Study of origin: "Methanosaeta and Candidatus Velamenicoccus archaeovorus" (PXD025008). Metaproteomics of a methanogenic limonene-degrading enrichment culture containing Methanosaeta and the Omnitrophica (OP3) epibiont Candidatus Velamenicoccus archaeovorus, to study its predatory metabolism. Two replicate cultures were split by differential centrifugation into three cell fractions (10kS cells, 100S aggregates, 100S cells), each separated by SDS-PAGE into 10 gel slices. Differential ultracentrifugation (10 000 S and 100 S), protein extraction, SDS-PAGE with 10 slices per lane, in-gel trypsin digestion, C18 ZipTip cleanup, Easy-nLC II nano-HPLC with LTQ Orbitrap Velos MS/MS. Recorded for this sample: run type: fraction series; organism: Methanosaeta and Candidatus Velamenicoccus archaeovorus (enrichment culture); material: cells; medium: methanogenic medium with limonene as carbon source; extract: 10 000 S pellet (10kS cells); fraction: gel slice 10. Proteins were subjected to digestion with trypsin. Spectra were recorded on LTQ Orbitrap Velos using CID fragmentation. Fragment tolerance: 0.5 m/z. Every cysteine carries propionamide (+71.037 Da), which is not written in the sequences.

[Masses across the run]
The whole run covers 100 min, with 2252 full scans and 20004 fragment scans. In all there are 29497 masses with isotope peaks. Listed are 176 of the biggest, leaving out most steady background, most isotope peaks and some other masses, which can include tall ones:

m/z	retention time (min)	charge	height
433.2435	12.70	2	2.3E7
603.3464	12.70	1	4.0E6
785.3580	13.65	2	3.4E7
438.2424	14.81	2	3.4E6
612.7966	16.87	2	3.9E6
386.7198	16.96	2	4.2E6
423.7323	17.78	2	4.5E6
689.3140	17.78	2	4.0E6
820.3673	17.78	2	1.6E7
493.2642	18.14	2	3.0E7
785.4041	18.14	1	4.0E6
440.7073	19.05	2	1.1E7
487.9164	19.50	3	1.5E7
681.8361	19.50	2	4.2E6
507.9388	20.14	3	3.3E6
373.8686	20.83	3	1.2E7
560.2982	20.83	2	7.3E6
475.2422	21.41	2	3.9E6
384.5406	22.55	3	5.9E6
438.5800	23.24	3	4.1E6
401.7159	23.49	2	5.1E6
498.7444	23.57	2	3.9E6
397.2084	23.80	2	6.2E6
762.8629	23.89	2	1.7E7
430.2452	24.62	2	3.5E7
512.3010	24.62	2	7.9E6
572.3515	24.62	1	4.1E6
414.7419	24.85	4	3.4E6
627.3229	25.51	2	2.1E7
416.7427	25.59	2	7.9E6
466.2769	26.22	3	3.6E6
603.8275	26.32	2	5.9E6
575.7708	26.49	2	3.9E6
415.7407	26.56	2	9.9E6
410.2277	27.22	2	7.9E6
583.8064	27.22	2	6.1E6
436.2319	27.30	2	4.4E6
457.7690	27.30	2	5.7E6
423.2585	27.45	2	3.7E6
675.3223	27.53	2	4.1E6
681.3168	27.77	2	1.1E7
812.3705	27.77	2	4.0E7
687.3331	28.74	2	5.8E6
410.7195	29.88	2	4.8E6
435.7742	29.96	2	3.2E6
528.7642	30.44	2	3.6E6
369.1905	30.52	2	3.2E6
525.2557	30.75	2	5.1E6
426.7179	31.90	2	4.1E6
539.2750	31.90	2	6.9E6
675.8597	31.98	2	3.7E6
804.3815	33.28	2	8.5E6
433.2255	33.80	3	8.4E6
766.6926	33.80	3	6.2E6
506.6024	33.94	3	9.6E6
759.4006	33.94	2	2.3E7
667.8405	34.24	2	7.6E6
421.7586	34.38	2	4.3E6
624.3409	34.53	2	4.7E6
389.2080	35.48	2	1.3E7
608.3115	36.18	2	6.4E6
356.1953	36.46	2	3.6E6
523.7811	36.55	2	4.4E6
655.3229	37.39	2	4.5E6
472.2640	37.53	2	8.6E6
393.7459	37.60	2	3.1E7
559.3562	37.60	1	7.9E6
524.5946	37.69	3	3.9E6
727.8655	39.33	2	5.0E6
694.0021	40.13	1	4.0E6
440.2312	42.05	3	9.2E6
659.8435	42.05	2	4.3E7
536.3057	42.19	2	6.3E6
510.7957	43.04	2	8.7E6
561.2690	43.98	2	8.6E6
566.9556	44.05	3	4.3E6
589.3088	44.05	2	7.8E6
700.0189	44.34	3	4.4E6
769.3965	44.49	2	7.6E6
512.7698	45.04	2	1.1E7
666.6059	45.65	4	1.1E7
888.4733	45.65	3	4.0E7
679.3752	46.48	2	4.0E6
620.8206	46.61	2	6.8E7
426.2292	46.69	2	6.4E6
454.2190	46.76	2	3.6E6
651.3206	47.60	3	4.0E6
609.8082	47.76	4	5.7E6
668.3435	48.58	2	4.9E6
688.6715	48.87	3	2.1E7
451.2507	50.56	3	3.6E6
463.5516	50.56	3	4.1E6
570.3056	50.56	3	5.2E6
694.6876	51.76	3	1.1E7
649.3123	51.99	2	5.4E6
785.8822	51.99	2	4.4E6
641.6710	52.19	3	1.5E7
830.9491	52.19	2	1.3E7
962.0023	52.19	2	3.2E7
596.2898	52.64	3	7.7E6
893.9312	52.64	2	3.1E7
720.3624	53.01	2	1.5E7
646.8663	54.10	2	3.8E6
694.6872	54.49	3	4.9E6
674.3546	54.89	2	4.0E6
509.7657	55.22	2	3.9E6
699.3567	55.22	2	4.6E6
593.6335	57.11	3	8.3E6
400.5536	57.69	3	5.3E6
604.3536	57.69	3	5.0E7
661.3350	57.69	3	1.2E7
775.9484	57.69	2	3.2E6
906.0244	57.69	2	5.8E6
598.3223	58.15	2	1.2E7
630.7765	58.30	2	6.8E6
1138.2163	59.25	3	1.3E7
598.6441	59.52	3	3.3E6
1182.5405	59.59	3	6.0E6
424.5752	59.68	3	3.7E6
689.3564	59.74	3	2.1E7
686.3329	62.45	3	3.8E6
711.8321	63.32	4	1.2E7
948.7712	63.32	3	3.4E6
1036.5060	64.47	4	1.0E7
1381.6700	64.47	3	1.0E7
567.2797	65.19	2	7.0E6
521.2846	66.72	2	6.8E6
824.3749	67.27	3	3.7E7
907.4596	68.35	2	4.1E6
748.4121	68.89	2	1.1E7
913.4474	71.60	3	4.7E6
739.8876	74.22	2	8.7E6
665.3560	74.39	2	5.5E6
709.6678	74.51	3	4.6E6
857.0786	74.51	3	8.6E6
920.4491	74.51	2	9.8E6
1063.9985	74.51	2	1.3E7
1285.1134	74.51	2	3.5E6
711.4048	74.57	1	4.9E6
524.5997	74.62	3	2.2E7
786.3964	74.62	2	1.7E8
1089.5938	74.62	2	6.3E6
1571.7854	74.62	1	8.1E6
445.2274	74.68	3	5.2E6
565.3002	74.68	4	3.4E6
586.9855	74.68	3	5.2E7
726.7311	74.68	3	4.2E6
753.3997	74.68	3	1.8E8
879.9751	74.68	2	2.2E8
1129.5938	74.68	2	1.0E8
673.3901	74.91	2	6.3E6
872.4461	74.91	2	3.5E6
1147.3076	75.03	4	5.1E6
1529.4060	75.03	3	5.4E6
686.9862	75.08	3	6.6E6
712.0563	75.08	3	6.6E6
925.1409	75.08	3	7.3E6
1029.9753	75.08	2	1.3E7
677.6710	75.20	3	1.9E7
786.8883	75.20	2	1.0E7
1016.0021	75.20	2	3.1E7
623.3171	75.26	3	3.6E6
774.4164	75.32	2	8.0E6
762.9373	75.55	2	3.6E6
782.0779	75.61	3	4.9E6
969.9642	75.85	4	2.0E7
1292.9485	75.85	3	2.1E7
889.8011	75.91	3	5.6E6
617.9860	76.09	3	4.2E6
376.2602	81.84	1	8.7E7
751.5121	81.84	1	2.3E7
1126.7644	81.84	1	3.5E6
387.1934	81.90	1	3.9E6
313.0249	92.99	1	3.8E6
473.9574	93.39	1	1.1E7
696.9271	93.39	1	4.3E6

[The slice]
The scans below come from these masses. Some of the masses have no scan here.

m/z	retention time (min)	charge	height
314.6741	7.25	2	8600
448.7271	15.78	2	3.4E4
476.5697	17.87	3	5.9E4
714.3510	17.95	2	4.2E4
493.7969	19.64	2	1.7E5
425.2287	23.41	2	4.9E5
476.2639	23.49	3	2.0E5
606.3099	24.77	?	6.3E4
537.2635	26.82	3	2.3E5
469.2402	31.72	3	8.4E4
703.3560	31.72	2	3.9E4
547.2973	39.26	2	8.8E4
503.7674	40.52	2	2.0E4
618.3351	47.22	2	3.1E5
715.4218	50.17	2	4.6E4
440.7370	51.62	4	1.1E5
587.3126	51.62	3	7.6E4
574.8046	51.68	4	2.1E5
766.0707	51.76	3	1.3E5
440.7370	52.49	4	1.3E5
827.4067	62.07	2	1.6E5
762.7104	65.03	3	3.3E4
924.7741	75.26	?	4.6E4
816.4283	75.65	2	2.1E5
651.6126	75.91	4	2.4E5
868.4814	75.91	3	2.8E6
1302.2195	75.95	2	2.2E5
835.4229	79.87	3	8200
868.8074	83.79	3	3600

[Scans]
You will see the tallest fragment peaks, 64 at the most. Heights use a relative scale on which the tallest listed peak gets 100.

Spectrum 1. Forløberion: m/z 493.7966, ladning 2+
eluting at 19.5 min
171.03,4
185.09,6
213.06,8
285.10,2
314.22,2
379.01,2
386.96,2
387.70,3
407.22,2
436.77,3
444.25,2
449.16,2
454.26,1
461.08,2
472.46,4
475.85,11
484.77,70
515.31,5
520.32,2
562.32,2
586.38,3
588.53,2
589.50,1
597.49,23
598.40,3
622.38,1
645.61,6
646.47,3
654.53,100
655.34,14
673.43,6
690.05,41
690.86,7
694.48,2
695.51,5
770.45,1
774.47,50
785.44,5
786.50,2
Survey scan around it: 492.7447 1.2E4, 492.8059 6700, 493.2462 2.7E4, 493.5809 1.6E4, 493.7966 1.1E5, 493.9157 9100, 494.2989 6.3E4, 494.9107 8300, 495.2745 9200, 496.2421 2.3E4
Annotated peaks:
m/z 515.31: y5
m/z 586.38: y6
m/z 673.43: y7
m/z 774.47: y8
m/z 387.70: y8(2+)
m/z 213.06: b2
m/z 314.22: b3
m/z 185.09: a2
m/z 484.77: precursor-18(2+)
Ranked matches:
  VITSAPVTAK	80%

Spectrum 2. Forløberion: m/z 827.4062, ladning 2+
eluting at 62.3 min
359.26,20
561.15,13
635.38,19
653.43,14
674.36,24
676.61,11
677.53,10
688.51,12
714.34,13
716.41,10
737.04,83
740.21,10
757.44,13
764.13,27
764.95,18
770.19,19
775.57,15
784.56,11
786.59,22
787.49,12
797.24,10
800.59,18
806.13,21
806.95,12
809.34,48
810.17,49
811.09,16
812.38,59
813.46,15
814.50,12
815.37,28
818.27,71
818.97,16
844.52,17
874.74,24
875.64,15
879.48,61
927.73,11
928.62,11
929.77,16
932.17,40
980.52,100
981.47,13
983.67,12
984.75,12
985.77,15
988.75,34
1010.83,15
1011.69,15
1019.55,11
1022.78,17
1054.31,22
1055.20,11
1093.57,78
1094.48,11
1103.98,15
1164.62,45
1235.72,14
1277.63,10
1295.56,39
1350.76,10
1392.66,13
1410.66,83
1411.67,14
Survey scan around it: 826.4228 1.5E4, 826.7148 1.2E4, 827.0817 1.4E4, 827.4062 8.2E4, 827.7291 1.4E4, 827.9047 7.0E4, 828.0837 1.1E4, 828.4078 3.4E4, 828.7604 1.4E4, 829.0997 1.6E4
Annotated peaks:
m/z 359.26: y3
m/z 635.38: y5
m/z 879.48: y7
m/z 980.52: y8
m/z 1093.57: y9
m/z 1164.62: y10
m/z 1235.72: y11
m/z 1350.76: y12
m/z 674.36: b7
m/z 775.57: b8
m/z 1019.55: b10
m/z 1295.56: b12
m/z 1410.66: b13
m/z 757.44: b8-18
m/z 1277.63: b12-18
m/z 1392.66: b13-18
m/z 818.27: precursor-18(2+)
m/z 981.47: y8 13C
m/z 1094.48: y9 13C
m/z 1411.67: b13 13C
Ranked matches:
  VGFDAALTDEYLDPK	99%

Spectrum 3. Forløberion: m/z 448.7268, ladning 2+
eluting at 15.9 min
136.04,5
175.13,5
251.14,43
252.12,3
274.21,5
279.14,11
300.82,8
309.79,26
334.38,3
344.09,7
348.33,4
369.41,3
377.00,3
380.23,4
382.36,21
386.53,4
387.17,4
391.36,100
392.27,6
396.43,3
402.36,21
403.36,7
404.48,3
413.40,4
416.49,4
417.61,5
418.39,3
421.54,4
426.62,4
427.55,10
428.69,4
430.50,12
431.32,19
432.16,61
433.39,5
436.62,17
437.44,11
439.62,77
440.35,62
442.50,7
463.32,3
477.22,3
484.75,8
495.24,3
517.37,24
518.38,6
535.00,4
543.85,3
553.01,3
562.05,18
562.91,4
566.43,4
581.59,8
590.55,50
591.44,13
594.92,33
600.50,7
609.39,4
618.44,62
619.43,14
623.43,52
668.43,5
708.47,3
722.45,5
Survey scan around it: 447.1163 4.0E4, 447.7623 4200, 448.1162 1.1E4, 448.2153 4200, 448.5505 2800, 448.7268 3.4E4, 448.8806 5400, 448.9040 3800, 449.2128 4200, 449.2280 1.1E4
Annotated peaks:
m/z 175.13: y1
m/z 274.21: y2
m/z 402.36: y3
m/z 517.37: y4
m/z 618.44: y5
m/z 309.79: y5(2+)
m/z 391.36: y6(2+)
m/z 279.14: b2
m/z 380.23: b3
m/z 495.24: b4
m/z 623.43: b5
m/z 722.45: b6
m/z 600.50: y5-18
m/z 300.82: y5-18(2+)
m/z 382.36: y6-18(2+)
m/z 477.22: b4-18
m/z 251.14: a2
m/z 439.62: precursor-18(2+)
m/z 403.36: y3 13C
m/z 518.38: y4 13C
m/z 619.43: y5 13C
Ranked matches:
  DYTDKVR	99%

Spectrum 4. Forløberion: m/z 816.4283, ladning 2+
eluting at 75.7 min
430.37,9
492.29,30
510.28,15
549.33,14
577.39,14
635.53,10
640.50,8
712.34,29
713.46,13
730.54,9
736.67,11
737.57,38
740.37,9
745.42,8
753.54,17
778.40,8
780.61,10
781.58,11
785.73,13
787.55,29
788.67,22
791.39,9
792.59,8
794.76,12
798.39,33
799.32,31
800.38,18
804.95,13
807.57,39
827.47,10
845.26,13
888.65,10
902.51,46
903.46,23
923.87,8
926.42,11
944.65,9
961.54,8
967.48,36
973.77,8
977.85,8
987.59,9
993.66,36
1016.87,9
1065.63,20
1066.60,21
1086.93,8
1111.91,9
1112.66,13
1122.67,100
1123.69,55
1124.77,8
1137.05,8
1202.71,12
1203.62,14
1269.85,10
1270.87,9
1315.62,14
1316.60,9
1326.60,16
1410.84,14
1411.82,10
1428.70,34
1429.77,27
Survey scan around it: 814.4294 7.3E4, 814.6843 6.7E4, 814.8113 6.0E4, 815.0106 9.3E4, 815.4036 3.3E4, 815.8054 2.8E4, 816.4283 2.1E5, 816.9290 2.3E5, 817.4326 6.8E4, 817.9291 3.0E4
Annotated peaks:
m/z 430.37: y4
m/z 577.39: y5
m/z 787.55: y7
m/z 902.51: y8
m/z 1065.63: y9
m/z 1122.67: y10
m/z 635.53: y11(2+)
m/z 1326.60: y12
m/z 737.57: y13(2+)
m/z 510.28: b5
m/z 845.26: b8
m/z 1202.71: b11
m/z 1315.62: b12
m/z 1428.70: b13
m/z 492.29: b5-18
m/z 549.33: b6-18
m/z 712.34: b7-18
m/z 807.57: precursor-18(2+)
m/z 713.46: b7-18 13C
m/z 903.46: y8 13C
m/z 1123.69: y10 13C
m/z 1316.60: b12 13C
m/z 1429.77: b13 13C
Ranked matches:
  GTFGFGYDPLFLIGK	99%

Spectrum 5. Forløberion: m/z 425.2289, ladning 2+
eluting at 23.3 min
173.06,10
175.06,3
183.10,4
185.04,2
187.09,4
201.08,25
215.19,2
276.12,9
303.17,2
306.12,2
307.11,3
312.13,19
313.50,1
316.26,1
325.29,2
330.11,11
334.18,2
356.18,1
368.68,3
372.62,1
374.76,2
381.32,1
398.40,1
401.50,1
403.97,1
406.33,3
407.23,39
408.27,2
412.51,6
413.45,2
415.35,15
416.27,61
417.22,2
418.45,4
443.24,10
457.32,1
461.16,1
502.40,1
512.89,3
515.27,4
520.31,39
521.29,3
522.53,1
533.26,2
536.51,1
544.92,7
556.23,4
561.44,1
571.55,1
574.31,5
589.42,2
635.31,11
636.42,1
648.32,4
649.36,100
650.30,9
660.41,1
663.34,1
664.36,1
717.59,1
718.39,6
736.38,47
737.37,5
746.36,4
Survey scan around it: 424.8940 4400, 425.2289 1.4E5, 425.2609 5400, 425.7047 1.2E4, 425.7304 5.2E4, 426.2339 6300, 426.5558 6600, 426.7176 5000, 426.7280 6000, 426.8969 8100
Annotated peaks:
m/z 175.06: y1
m/z 276.12: y2
m/z 407.23: y3
m/z 520.31: y4
m/z 649.36: y5
m/z 736.38: y6
m/z 368.68: y6(2+)
m/z 201.08: b2
m/z 330.11: b3
m/z 443.24: b4
m/z 574.31: b5
m/z 718.39: y6-18
m/z 183.10: b2-18
m/z 312.13: b3-18
m/z 556.23: b5-18
m/z 173.06: a2
m/z 415.35: a4
m/z 416.27: precursor-18(2+)
m/z 408.27: y3 13C
m/z 521.29: y4 13C
m/z 650.30: y5 13C
m/z 737.37: y6 13C
Ranked matches:
  ISEIMTR	99%

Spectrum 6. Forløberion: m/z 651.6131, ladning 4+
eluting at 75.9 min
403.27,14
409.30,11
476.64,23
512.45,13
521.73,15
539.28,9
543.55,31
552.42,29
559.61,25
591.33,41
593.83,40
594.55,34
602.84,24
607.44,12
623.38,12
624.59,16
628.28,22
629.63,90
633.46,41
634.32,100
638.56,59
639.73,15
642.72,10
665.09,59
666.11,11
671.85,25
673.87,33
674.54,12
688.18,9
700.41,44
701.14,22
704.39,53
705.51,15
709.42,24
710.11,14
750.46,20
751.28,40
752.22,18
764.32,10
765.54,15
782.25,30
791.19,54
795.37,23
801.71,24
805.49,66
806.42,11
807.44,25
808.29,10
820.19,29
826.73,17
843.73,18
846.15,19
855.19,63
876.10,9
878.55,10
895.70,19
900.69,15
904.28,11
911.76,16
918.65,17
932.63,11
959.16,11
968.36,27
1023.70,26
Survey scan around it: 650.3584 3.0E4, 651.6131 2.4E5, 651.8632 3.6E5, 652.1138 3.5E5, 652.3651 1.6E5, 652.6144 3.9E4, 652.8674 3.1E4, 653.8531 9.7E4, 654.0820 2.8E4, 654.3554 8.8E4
Annotated peaks:
m/z 591.33: y5
m/z 704.39: y6
m/z 805.49: y7
m/z 403.27: y7(2+)
m/z 918.65: y8
m/z 638.56: y12(2+)
m/z 673.87: y13(2+)
m/z 709.42: y14(2+)
m/z 791.19: y15(2+)
m/z 826.73: y16(2+)
m/z 855.19: y17(2+)
m/z 911.76: y18(2+)
m/z 1023.70: b11
m/z 629.63: b13(2+)
m/z 665.09: b14(2+)
m/z 700.41: b15(2+)
m/z 751.28: b16(2+)
m/z 843.73: b18(2+)
m/z 878.55: b9-17
m/z 552.42: y10(2+) or b6-18
m/z 705.51: y6 13C
m/z 806.42: y7 13C
Ranked matches:
  ALLGNTVLLGAYAAATGQLTLDDLTK	99%

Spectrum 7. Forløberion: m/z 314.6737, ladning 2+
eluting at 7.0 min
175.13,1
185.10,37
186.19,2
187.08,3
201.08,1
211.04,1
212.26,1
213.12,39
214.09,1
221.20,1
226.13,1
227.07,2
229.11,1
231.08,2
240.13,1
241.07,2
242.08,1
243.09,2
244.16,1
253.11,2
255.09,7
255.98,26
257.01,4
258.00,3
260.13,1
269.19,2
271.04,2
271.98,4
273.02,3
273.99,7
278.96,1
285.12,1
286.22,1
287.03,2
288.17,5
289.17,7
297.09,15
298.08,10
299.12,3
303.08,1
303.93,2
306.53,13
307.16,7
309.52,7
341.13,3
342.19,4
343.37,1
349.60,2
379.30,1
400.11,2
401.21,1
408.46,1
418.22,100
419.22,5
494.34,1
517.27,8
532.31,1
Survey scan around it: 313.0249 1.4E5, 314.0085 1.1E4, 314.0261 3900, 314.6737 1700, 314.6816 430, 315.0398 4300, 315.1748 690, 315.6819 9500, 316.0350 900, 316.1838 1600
Annotated peaks: -
Ranked matches: unidentified

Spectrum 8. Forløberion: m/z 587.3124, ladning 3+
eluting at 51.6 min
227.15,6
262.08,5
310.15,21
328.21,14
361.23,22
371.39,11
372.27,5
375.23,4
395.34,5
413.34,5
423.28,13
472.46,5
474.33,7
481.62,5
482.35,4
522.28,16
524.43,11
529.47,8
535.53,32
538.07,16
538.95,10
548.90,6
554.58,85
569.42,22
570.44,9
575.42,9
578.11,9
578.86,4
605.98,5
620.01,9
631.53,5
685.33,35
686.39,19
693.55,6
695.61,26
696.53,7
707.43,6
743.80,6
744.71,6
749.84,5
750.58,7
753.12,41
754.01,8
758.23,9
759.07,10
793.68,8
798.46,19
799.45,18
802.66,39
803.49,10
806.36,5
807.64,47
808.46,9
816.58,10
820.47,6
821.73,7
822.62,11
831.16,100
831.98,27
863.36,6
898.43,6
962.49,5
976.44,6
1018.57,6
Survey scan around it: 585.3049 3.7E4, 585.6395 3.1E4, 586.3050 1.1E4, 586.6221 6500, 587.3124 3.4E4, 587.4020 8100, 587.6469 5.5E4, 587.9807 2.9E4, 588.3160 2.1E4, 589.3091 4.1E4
Annotated peaks:
m/z 262.08: y2
m/z 375.23: y3
m/z 522.28: y4
m/z 685.33: y5
m/z 798.46: y6
m/z 1018.57: y8
m/z 631.53: y10(2+)
m/z 695.61: y11(2+)
m/z 753.12: y12(2+)
m/z 802.66: y13(2+)
m/z 535.53: y13(3+)
m/z 831.16: y14(2+)
m/z 554.58: y14(3+)
m/z 962.49: b9
m/z 620.01: b11(2+)
m/z 693.55: b12(2+)
m/z 749.84: b13(2+)
m/z 807.64: b14(2+)
m/z 529.47: b10-18(2+) or y13-18(3+)
m/z 686.39: y5 13C
Ranked matches:
  VGVDKKDGYLYFLDK	99%

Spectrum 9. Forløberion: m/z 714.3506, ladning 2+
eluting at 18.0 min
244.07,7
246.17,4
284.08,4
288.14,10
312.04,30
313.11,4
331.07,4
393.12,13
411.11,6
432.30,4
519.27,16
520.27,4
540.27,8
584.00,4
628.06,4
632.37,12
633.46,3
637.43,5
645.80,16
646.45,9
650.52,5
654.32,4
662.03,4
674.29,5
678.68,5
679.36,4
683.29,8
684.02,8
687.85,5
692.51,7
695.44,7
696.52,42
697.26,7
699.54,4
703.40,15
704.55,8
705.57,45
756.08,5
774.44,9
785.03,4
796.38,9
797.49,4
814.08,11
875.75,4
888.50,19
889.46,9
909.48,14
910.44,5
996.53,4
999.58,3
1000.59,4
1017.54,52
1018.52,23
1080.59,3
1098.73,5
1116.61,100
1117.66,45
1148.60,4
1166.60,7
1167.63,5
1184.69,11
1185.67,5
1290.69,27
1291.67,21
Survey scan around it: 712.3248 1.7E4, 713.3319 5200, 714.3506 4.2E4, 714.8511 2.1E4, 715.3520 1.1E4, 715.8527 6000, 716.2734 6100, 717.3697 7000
Annotated peaks:
m/z 244.07: y2
m/z 331.07: y3
m/z 432.30: y4
m/z 519.27: y5
m/z 632.37: y6
m/z 703.40: y7
m/z 774.44: y8
m/z 888.50: y9
m/z 1017.54: y10
m/z 1116.61: y11
m/z 1290.69: y12
m/z 645.80: y12(2+)
m/z 312.04: b2
m/z 411.11: b3
m/z 540.27: b4
m/z 654.32: b5
m/z 796.38: b7
m/z 909.48: b8
m/z 996.53: b9
m/z 1184.69: b11
m/z 999.58: y10-18
m/z 1000.59: y10-17
m/z 1098.73: y11-18
m/z 393.12: b3-18
m/z 1080.59: b10-17
m/z 1166.60: b11-18
m/z 284.08: a2
m/z 705.57: precursor-18(2+)
m/z 520.27: y5 13C
m/z 633.46: y6 13C
m/z 704.55: y7 13C
m/z 797.49: b7 13C
m/z 889.46: y9 13C
m/z 910.44: b8 13C
m/z 1018.52: y10 13C
m/z 1117.66: y11 13C
m/z 1185.67: b11 13C
m/z 1291.67: y12 13C
Ranked matches:
  HCVENAALSTSPK	99%

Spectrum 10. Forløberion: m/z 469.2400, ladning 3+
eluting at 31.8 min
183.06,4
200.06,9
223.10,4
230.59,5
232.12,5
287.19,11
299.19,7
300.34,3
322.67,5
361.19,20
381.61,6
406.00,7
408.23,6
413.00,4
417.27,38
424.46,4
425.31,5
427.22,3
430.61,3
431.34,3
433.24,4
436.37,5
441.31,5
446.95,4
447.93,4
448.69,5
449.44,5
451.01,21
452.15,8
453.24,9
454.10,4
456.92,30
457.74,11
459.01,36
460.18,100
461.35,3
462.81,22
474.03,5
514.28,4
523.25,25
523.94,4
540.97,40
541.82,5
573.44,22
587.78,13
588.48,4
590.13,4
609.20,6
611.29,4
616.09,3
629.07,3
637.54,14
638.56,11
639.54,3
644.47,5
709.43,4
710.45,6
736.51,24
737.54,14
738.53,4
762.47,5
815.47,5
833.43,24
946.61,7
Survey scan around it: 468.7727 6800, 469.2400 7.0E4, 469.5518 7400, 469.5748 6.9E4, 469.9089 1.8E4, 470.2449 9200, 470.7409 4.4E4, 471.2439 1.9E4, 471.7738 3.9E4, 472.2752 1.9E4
Annotated peaks:
m/z 232.12: y2
m/z 361.19: y3
m/z 460.18: y4
m/z 573.44: y5
m/z 287.19: y5(2+)
m/z 644.47: y6
m/z 762.47: b6
m/z 833.43: b7
m/z 417.27: b7(2+)
m/z 946.61: b8
m/z 523.25: b9(2+)
m/z 587.78: b10(2+)
m/z 461.35: y4 13C
Ranked matches:
  ERPTDYAIVEGR	99%

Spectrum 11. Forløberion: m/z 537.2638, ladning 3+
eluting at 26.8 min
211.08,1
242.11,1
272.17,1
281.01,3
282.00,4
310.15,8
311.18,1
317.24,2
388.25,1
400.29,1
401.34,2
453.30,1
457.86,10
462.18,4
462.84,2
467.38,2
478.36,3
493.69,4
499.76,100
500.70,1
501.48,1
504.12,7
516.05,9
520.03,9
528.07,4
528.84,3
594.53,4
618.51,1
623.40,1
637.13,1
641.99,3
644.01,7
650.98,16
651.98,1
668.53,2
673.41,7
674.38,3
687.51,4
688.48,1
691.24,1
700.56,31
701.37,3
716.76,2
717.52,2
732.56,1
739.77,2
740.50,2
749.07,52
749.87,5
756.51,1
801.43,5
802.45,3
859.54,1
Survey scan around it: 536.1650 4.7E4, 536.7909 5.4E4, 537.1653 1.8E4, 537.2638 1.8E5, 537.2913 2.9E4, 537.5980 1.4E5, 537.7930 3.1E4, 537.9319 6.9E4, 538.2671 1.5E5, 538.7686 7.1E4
Annotated peaks:
m/z 310.15: y2
m/z 462.18: y8(2+)
m/z 520.03: y9(2+)
m/z 644.01: y11(2+)
m/z 700.56: y12(2+)
m/z 749.07: y13(2+)
m/z 499.76: y13(3+)
m/z 687.51: b6
m/z 650.98: b12(2+)
m/z 641.99: b12-18(2+)
m/z 688.48: b6 13C
Ranked matches:
  IPLTM[Oxidation]DGDKSPEYK	99%

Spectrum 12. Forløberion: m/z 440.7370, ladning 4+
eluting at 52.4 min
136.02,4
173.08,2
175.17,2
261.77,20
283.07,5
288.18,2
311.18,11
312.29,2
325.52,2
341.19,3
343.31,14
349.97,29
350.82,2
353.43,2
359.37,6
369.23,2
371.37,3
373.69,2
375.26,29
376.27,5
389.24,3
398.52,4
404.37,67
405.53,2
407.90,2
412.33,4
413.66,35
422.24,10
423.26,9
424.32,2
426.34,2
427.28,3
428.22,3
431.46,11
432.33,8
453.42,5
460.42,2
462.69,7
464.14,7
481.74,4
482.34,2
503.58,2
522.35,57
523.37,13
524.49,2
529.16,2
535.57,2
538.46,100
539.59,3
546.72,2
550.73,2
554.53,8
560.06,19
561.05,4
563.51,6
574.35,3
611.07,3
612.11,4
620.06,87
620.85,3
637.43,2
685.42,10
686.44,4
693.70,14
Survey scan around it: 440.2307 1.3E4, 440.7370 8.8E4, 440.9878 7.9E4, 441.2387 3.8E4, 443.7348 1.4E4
Same neutral mass as scan 8, in a different charge state. The peaks in common include that scan's b11(2+), b12(2+), y3, y4, y5 and y14(3+).
Annotated peaks:
m/z 375.26: y3
m/z 522.35: y4
m/z 685.42: y5
m/z 554.53: y14(3+)
m/z 371.37: b4
m/z 538.46: b10(2+)
m/z 620.06: b11(2+)
m/z 413.66: b11(3+)
m/z 693.70: b12(2+)
m/z 343.31: y5(2+) or a4
m/z 136.02: imm. Y
m/z 376.27: y3 13C
m/z 523.37: y4 13C
m/z 686.44: y5 13C
Ranked matches:
  VGVDKKDGYLYFLDK	98%

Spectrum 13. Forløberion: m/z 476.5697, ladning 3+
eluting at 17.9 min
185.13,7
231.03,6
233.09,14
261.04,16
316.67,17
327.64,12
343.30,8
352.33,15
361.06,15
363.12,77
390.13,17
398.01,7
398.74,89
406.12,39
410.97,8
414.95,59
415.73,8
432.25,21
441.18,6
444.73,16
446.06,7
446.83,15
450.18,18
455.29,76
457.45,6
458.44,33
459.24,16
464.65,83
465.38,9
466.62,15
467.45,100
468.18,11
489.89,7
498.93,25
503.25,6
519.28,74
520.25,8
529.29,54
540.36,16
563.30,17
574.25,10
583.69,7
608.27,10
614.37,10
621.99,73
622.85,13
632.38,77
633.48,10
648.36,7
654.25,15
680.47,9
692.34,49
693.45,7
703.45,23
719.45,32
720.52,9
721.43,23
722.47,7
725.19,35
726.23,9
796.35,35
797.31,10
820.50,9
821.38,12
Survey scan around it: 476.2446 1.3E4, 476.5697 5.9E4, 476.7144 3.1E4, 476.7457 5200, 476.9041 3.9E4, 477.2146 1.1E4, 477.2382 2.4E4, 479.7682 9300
The same neutral mass as scan 9, at another charge and at about the same time. Shared peaks include scan 9's b5, b7, y4, y5, y6 and y7.
Annotated peaks:
m/z 432.25: y4
m/z 519.28: y5
m/z 632.38: y6
m/z 316.67: y6(2+)
m/z 703.45: y7
m/z 352.33: y7(2+)
m/z 444.73: y9(2+)
m/z 654.25: b5
m/z 327.64: b5(2+)
m/z 725.19: b6
m/z 363.12: b6(2+)
m/z 796.35: b7
m/z 398.74: b7(2+)
m/z 455.29: b8(2+)
m/z 498.93: b9(2+)
m/z 614.37: y6-18
m/z 489.89: b9-18(2+)
m/z 583.69: b11-18(2+)
m/z 540.36: b10-18(2+) or b4
m/z 520.25: y5 13C
m/z 633.48: y6 13C
m/z 726.23: b6 13C
m/z 797.31: b7 13C
Ranked matches:
  HCVENAALSTSPK	99%

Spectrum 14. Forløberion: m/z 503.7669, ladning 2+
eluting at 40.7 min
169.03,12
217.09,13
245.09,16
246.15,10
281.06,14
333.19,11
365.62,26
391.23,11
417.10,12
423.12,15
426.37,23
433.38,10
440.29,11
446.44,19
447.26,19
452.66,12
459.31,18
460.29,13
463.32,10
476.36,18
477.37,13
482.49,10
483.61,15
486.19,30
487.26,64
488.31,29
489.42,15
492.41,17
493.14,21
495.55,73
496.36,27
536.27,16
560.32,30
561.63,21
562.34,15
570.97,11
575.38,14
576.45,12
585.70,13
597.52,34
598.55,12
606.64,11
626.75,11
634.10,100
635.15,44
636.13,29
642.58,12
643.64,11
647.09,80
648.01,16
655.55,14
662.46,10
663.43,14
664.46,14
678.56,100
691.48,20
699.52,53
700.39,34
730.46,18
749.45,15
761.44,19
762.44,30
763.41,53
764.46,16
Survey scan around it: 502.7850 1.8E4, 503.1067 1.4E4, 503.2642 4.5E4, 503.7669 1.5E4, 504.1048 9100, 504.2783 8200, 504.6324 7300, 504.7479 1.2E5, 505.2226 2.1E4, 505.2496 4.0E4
Annotated peaks: -
Ranked matches: not identified

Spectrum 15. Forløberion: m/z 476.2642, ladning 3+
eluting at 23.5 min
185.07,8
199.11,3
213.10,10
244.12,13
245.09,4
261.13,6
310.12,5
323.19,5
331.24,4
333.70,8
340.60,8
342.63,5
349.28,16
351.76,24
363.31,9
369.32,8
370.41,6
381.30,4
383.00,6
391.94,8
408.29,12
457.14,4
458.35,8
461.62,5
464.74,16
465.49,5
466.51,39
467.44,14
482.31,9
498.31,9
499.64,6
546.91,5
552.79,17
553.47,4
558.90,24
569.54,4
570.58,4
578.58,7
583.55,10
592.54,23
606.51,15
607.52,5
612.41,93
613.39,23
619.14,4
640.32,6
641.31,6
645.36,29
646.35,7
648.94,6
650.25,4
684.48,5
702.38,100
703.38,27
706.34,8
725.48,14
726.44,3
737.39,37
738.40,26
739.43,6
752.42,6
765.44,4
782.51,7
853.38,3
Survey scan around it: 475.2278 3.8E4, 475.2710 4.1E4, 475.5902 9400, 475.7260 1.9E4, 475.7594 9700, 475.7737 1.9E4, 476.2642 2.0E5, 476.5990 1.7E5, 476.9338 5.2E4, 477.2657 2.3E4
Annotated peaks:
m/z 244.12: y2
m/z 381.30: y3
m/z 482.31: y4
m/z 645.36: y5
m/z 323.19: y5(2+)
m/z 702.38: y6
m/z 351.76: y6(2+)
m/z 408.29: y7(2+)
m/z 369.32: b3
m/z 498.31: b4
m/z 612.41: b5
m/z 725.48: b6
m/z 782.51: b7
m/z 391.94: b7(2+)
m/z 592.54: b10(2+)
m/z 765.44: b7-17
m/z 583.55: b10-18(2+)
m/z 363.31: b6(2+) or y3-18
m/z 613.39: b5 13C
m/z 646.35: y5 13C
m/z 703.38: y6 13C
m/z 726.44: b6 13C
Ranked matches:
  RVLENIGYTHPK	99%

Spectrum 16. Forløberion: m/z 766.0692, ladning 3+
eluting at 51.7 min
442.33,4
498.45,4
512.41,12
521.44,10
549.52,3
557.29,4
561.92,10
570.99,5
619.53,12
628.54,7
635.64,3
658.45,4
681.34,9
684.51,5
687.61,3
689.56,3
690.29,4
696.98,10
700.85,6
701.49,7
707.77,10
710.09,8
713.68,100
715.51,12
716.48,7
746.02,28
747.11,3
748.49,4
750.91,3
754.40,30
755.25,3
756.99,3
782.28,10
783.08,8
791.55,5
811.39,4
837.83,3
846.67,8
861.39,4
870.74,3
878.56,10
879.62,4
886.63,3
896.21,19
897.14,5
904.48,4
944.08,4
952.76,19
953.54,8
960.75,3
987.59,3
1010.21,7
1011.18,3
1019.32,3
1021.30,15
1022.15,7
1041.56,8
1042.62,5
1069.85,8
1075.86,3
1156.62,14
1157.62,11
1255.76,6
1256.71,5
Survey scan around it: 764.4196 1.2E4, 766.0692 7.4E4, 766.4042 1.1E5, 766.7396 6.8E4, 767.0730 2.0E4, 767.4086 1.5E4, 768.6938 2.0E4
Annotated peaks:
m/z 658.45: y6
m/z 715.51: y7
m/z 878.56: y8
m/z 1156.62: y10
m/z 696.98: y12(2+)
m/z 896.21: y16(2+)
m/z 952.76: y17(2+)
m/z 1021.30: y18(2+)
m/z 681.34: y18(3+)
m/z 1069.85: y19(2+)
m/z 713.68: y19(3+)
m/z 904.48: b9
m/z 570.99: b11(2+)
m/z 442.33: y4-18
m/z 512.41: b10-18(2+)
m/z 561.92: b11-18(2+)
m/z 521.44: b10(2+) or y9(2+)
m/z 619.53: b12-18(2+) or y11-18(2+)
m/z 782.28: y14(2+) or b14-18(2+)
m/z 1041.56: y9 or b10
m/z 879.62: y8 13C
m/z 1157.62: y10 13C
Ranked matches:
  ASPHLVEGLHVDYYGTPTVLK	99%

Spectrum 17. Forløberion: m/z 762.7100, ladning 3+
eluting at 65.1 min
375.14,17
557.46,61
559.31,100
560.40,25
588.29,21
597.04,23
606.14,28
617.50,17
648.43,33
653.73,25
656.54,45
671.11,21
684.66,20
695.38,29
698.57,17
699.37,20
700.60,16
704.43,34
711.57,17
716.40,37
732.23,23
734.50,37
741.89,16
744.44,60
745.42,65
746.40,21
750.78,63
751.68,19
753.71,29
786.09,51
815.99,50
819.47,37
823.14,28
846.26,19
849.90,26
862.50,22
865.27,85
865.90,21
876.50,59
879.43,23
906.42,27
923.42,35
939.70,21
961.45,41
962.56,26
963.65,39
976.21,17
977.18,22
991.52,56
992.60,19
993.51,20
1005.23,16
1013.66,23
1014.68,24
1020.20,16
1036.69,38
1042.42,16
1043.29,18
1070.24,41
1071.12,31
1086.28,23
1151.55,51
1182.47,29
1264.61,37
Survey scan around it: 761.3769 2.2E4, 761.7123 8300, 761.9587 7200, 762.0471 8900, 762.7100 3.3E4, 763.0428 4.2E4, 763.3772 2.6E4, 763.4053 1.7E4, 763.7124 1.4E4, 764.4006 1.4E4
Annotated peaks:
m/z 557.46: y5
m/z 656.54: y6
m/z 819.47: y7
m/z 876.50: y8
m/z 991.52: y9
m/z 617.50: y11(2+)
m/z 704.43: y12(2+)
m/z 786.09: y13(2+)
m/z 849.90: y15(2+)
m/z 906.42: y16(2+)
m/z 993.51: y17(2+)
m/z 588.29: b5
m/z 716.40: b7
m/z 879.43: b8
m/z 1182.47: b10
m/z 648.43: b11(2+)
m/z 734.50: b13(2+)
m/z 815.99: b14(2+)
m/z 865.27: b15(2+)
m/z 963.65: b17(2+)
m/z 1020.20: b18(2+)
m/z 695.38: y12-18(2+)
m/z 699.37: b7-17
m/z 992.60: y9 13C
Ranked matches:
  NVSCIGAYCEIDGYVPVLTK	99%

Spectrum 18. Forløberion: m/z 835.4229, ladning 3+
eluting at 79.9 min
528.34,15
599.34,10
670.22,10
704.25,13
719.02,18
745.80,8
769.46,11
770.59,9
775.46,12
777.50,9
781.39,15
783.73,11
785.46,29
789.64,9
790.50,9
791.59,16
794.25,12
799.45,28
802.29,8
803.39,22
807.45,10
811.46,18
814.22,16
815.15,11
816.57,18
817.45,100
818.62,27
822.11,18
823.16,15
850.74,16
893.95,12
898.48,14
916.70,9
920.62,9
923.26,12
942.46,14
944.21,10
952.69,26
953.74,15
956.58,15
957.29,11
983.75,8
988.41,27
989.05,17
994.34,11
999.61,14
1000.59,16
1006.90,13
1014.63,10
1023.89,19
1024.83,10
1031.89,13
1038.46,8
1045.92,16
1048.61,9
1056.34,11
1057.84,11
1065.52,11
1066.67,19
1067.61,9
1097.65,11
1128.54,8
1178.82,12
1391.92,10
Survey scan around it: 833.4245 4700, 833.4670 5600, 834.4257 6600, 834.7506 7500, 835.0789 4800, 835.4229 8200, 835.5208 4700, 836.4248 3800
Annotated peaks: -
Ranked matches: no peptide assigned

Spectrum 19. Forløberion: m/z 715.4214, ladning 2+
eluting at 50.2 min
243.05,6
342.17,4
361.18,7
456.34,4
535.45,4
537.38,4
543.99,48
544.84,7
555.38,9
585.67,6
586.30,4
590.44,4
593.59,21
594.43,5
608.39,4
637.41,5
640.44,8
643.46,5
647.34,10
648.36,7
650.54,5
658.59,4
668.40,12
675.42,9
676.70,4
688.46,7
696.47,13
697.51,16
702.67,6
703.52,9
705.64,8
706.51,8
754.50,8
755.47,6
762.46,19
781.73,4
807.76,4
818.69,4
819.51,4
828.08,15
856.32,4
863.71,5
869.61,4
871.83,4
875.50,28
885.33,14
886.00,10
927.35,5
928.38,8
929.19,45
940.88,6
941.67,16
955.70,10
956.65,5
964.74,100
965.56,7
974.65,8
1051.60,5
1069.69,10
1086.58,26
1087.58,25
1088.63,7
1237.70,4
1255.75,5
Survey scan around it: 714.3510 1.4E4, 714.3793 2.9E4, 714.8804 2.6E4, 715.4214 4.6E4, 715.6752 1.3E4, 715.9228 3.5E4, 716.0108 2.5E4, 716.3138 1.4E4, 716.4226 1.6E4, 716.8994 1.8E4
Annotated peaks:
m/z 361.18: y3
m/z 675.42: y6
m/z 762.46: y7
m/z 875.50: y8
m/z 974.65: y9
m/z 608.39: y11(2+)
m/z 555.38: b5
m/z 668.40: b6
m/z 755.47: b7
m/z 869.61: b8
m/z 1069.69: b10
m/z 1255.75: b12
m/z 537.38: b5-18
m/z 650.54: b6-18
m/z 1051.60: b10-18
m/z 1237.70: b12-18
m/z 640.44: a6
m/z 706.51: precursor-18(2+)
Ranked matches:
  LTQLVLSNSLSVR	99%

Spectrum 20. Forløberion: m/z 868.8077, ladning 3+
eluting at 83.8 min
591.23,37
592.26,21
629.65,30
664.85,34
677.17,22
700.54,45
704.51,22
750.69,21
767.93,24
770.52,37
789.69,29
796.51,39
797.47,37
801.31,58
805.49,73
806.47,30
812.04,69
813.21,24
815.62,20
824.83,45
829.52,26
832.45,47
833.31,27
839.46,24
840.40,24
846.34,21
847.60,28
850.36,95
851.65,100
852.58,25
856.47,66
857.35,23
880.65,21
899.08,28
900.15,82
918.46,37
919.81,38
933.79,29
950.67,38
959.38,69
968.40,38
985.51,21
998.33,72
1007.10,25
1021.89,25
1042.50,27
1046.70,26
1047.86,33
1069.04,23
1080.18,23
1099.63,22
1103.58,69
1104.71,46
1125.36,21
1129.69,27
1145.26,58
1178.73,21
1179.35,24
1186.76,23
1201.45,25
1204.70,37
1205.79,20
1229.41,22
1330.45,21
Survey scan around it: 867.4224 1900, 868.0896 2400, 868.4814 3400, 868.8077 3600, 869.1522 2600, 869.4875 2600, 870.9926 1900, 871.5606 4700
Annotated peaks:
m/z 591.23: y5
m/z 704.51: y6
m/z 805.49: y7
m/z 918.46: y8
m/z 1046.70: y9
m/z 1103.58: y10
m/z 1204.70: y11
m/z 968.40: y19(2+)
m/z 1125.36: y22(2+)
m/z 1186.76: b12
m/z 629.65: b13(2+)
m/z 664.85: b14(2+)
m/z 700.54: b15(2+)
m/z 900.15: b19(2+)
m/z 950.67: b20(2+)
m/z 1007.10: b21(2+)
m/z 1178.73: b24(2+)
m/z 1229.41: b25(2+)
m/z 770.52: b17-18(2+)
m/z 806.47: y7 13C
m/z 1104.71: y10 13C
m/z 1205.79: y11 13C
Ranked matches:
  ALLGNTVLLGAYAAATGQLTLDDLTK at M+1	60%
  ALLGNTVLLGAYAAATGQ[Deamidated]LTLDDLTK	15%
  ALLGN[Deamidated]TVLLGAYAAATGQLTLDDLTK	5%

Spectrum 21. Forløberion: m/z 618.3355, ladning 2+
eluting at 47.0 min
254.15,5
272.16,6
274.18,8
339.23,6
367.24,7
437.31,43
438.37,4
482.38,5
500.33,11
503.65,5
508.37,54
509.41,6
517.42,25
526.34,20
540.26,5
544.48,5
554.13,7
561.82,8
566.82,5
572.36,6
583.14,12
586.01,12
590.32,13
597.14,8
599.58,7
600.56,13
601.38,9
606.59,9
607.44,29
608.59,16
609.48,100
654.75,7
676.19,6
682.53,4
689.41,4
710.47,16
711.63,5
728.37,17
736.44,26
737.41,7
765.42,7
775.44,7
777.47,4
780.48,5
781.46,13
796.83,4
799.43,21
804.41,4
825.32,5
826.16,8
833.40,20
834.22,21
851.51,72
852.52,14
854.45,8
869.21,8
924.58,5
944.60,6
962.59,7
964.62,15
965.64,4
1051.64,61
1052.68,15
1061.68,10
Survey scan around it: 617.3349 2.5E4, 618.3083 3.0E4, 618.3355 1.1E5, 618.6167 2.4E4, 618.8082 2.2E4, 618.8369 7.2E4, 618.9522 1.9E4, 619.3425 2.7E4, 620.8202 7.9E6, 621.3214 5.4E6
Annotated peaks:
m/z 274.18: y2
m/z 437.31: y3
m/z 508.37: y4
m/z 607.44: y5
m/z 736.44: y6
m/z 851.51: y7
m/z 964.62: y8
m/z 1051.64: y9
m/z 526.34: y9(2+)
m/z 561.82: y10(2+)
m/z 272.16: b3
m/z 500.33: b5
m/z 728.37: b7
m/z 799.43: b8
m/z 962.59: b9
m/z 1061.68: b10
m/z 254.15: b3-18
m/z 367.24: b4-18
m/z 482.38: b5-18
m/z 710.47: b7-18
m/z 781.46: b8-18
m/z 944.60: b9-18
m/z 609.48: precursor-18(2+)
m/z 438.37: y3 13C
m/z 509.41: y4 13C
m/z 711.63: b7-18 13C
m/z 737.41: y6 13C
m/z 852.52: y7 13C
m/z 965.64: y8 13C
m/z 1052.68: y9 13C
Ranked matches:
  LASLDEVAYVR	99%

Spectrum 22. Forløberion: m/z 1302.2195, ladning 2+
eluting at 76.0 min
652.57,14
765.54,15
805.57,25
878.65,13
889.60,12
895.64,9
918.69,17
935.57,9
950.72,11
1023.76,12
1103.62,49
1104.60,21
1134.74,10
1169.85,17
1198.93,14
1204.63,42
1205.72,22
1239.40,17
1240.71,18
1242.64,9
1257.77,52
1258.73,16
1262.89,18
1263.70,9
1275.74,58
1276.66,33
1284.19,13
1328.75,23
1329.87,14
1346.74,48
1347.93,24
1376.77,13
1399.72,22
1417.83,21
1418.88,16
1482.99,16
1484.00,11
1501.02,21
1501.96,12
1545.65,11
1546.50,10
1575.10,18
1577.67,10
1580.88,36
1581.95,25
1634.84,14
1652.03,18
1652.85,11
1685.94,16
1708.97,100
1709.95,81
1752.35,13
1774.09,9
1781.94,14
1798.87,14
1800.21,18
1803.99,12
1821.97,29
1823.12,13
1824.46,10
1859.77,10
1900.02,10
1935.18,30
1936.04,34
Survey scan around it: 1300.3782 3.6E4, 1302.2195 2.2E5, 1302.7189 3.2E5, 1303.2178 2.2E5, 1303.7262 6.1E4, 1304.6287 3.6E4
The same neutral mass as scan 6, at another charge and at about the same time. Recurring here: scan 6's b11, y7 and y8.
Annotated peaks:
m/z 805.57: y7
m/z 918.69: y8
m/z 1103.62: y10
m/z 1204.63: y11
m/z 1275.74: y12
m/z 1346.74: y13
m/z 1417.83: y14
m/z 1580.88: y15
m/z 1652.03: y16
m/z 1708.97: y17
m/z 1821.97: y18
m/z 1935.18: y19
m/z 895.64: b9
m/z 1023.76: b11
m/z 1257.77: b13
m/z 1501.02: b16
m/z 1685.94: b18
m/z 1900.02: b20
m/z 1634.84: y16-17
m/z 1803.99: y18-18
m/z 765.54: b8-17
m/z 878.65: b9-17
m/z 935.57: b10-17
m/z 1240.71: b13-17
m/z 1781.94: b19-17
m/z 1328.75: b14 or y13-18
m/z 1399.72: b15 or y14-18
m/z 1104.60: y10 13C
m/z 1205.72: y11 13C
m/z 1276.66: y12 13C
m/z 1347.93: y13 13C
m/z 1418.88: y14 13C
m/z 1501.96: b16 13C
m/z 1581.95: y15 13C
m/z 1652.85: y16 13C
m/z 1709.95: y17 13C
m/z 1823.12: y18 13C
m/z 1936.04: y19 13C
Ranked matches:
  ALLGNTVLLGAYAAATGQLTLDDLTK	99%

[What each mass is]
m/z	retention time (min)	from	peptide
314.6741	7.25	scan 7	unassigned
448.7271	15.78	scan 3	DYTDKVR
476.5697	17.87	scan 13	HCVENAALSTSPK
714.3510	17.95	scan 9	HCVENAALSTSPK
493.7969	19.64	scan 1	VITSAPVTAK (uncertain)
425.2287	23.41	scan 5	ISEIMTR
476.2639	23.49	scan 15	RVLENIGYTHPK
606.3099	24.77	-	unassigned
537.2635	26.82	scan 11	IPLTM[Oxidation]DGDKSPEYK
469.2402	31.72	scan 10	ERPTDYAIVEGR
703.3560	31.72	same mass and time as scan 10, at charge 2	ERPTDYAIVEGR
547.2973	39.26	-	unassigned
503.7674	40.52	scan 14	unassigned
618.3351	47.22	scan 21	LASLDEVAYVR
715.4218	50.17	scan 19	LTQLVLSNSLSVR
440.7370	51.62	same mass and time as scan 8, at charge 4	VGVDKKDGYLYFLDK
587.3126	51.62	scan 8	VGVDKKDGYLYFLDK
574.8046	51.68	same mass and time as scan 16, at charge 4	ASPHLVEGLHVDYYGTPTVLK
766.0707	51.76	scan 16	ASPHLVEGLHVDYYGTPTVLK
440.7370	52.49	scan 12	VGVDKKDGYLYFLDK
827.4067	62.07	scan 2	VGFDAALTDEYLDPK
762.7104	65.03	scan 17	NVSCIGAYCEIDGYVPVLTK
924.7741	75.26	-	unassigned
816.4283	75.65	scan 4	GTFGFGYDPLFLIGK
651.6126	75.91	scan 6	ALLGNTVLLGAYAAATGQLTLDDLTK
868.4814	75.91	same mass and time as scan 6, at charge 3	ALLGNTVLLGAYAAATGQLTLDDLTK
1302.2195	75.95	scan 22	ALLGNTVLLGAYAAATGQLTLDDLTK
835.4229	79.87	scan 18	unassigned
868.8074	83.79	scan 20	ALLGNTVLLGAYAAATGQLTLDDLTK at M+1 (modification uncertain)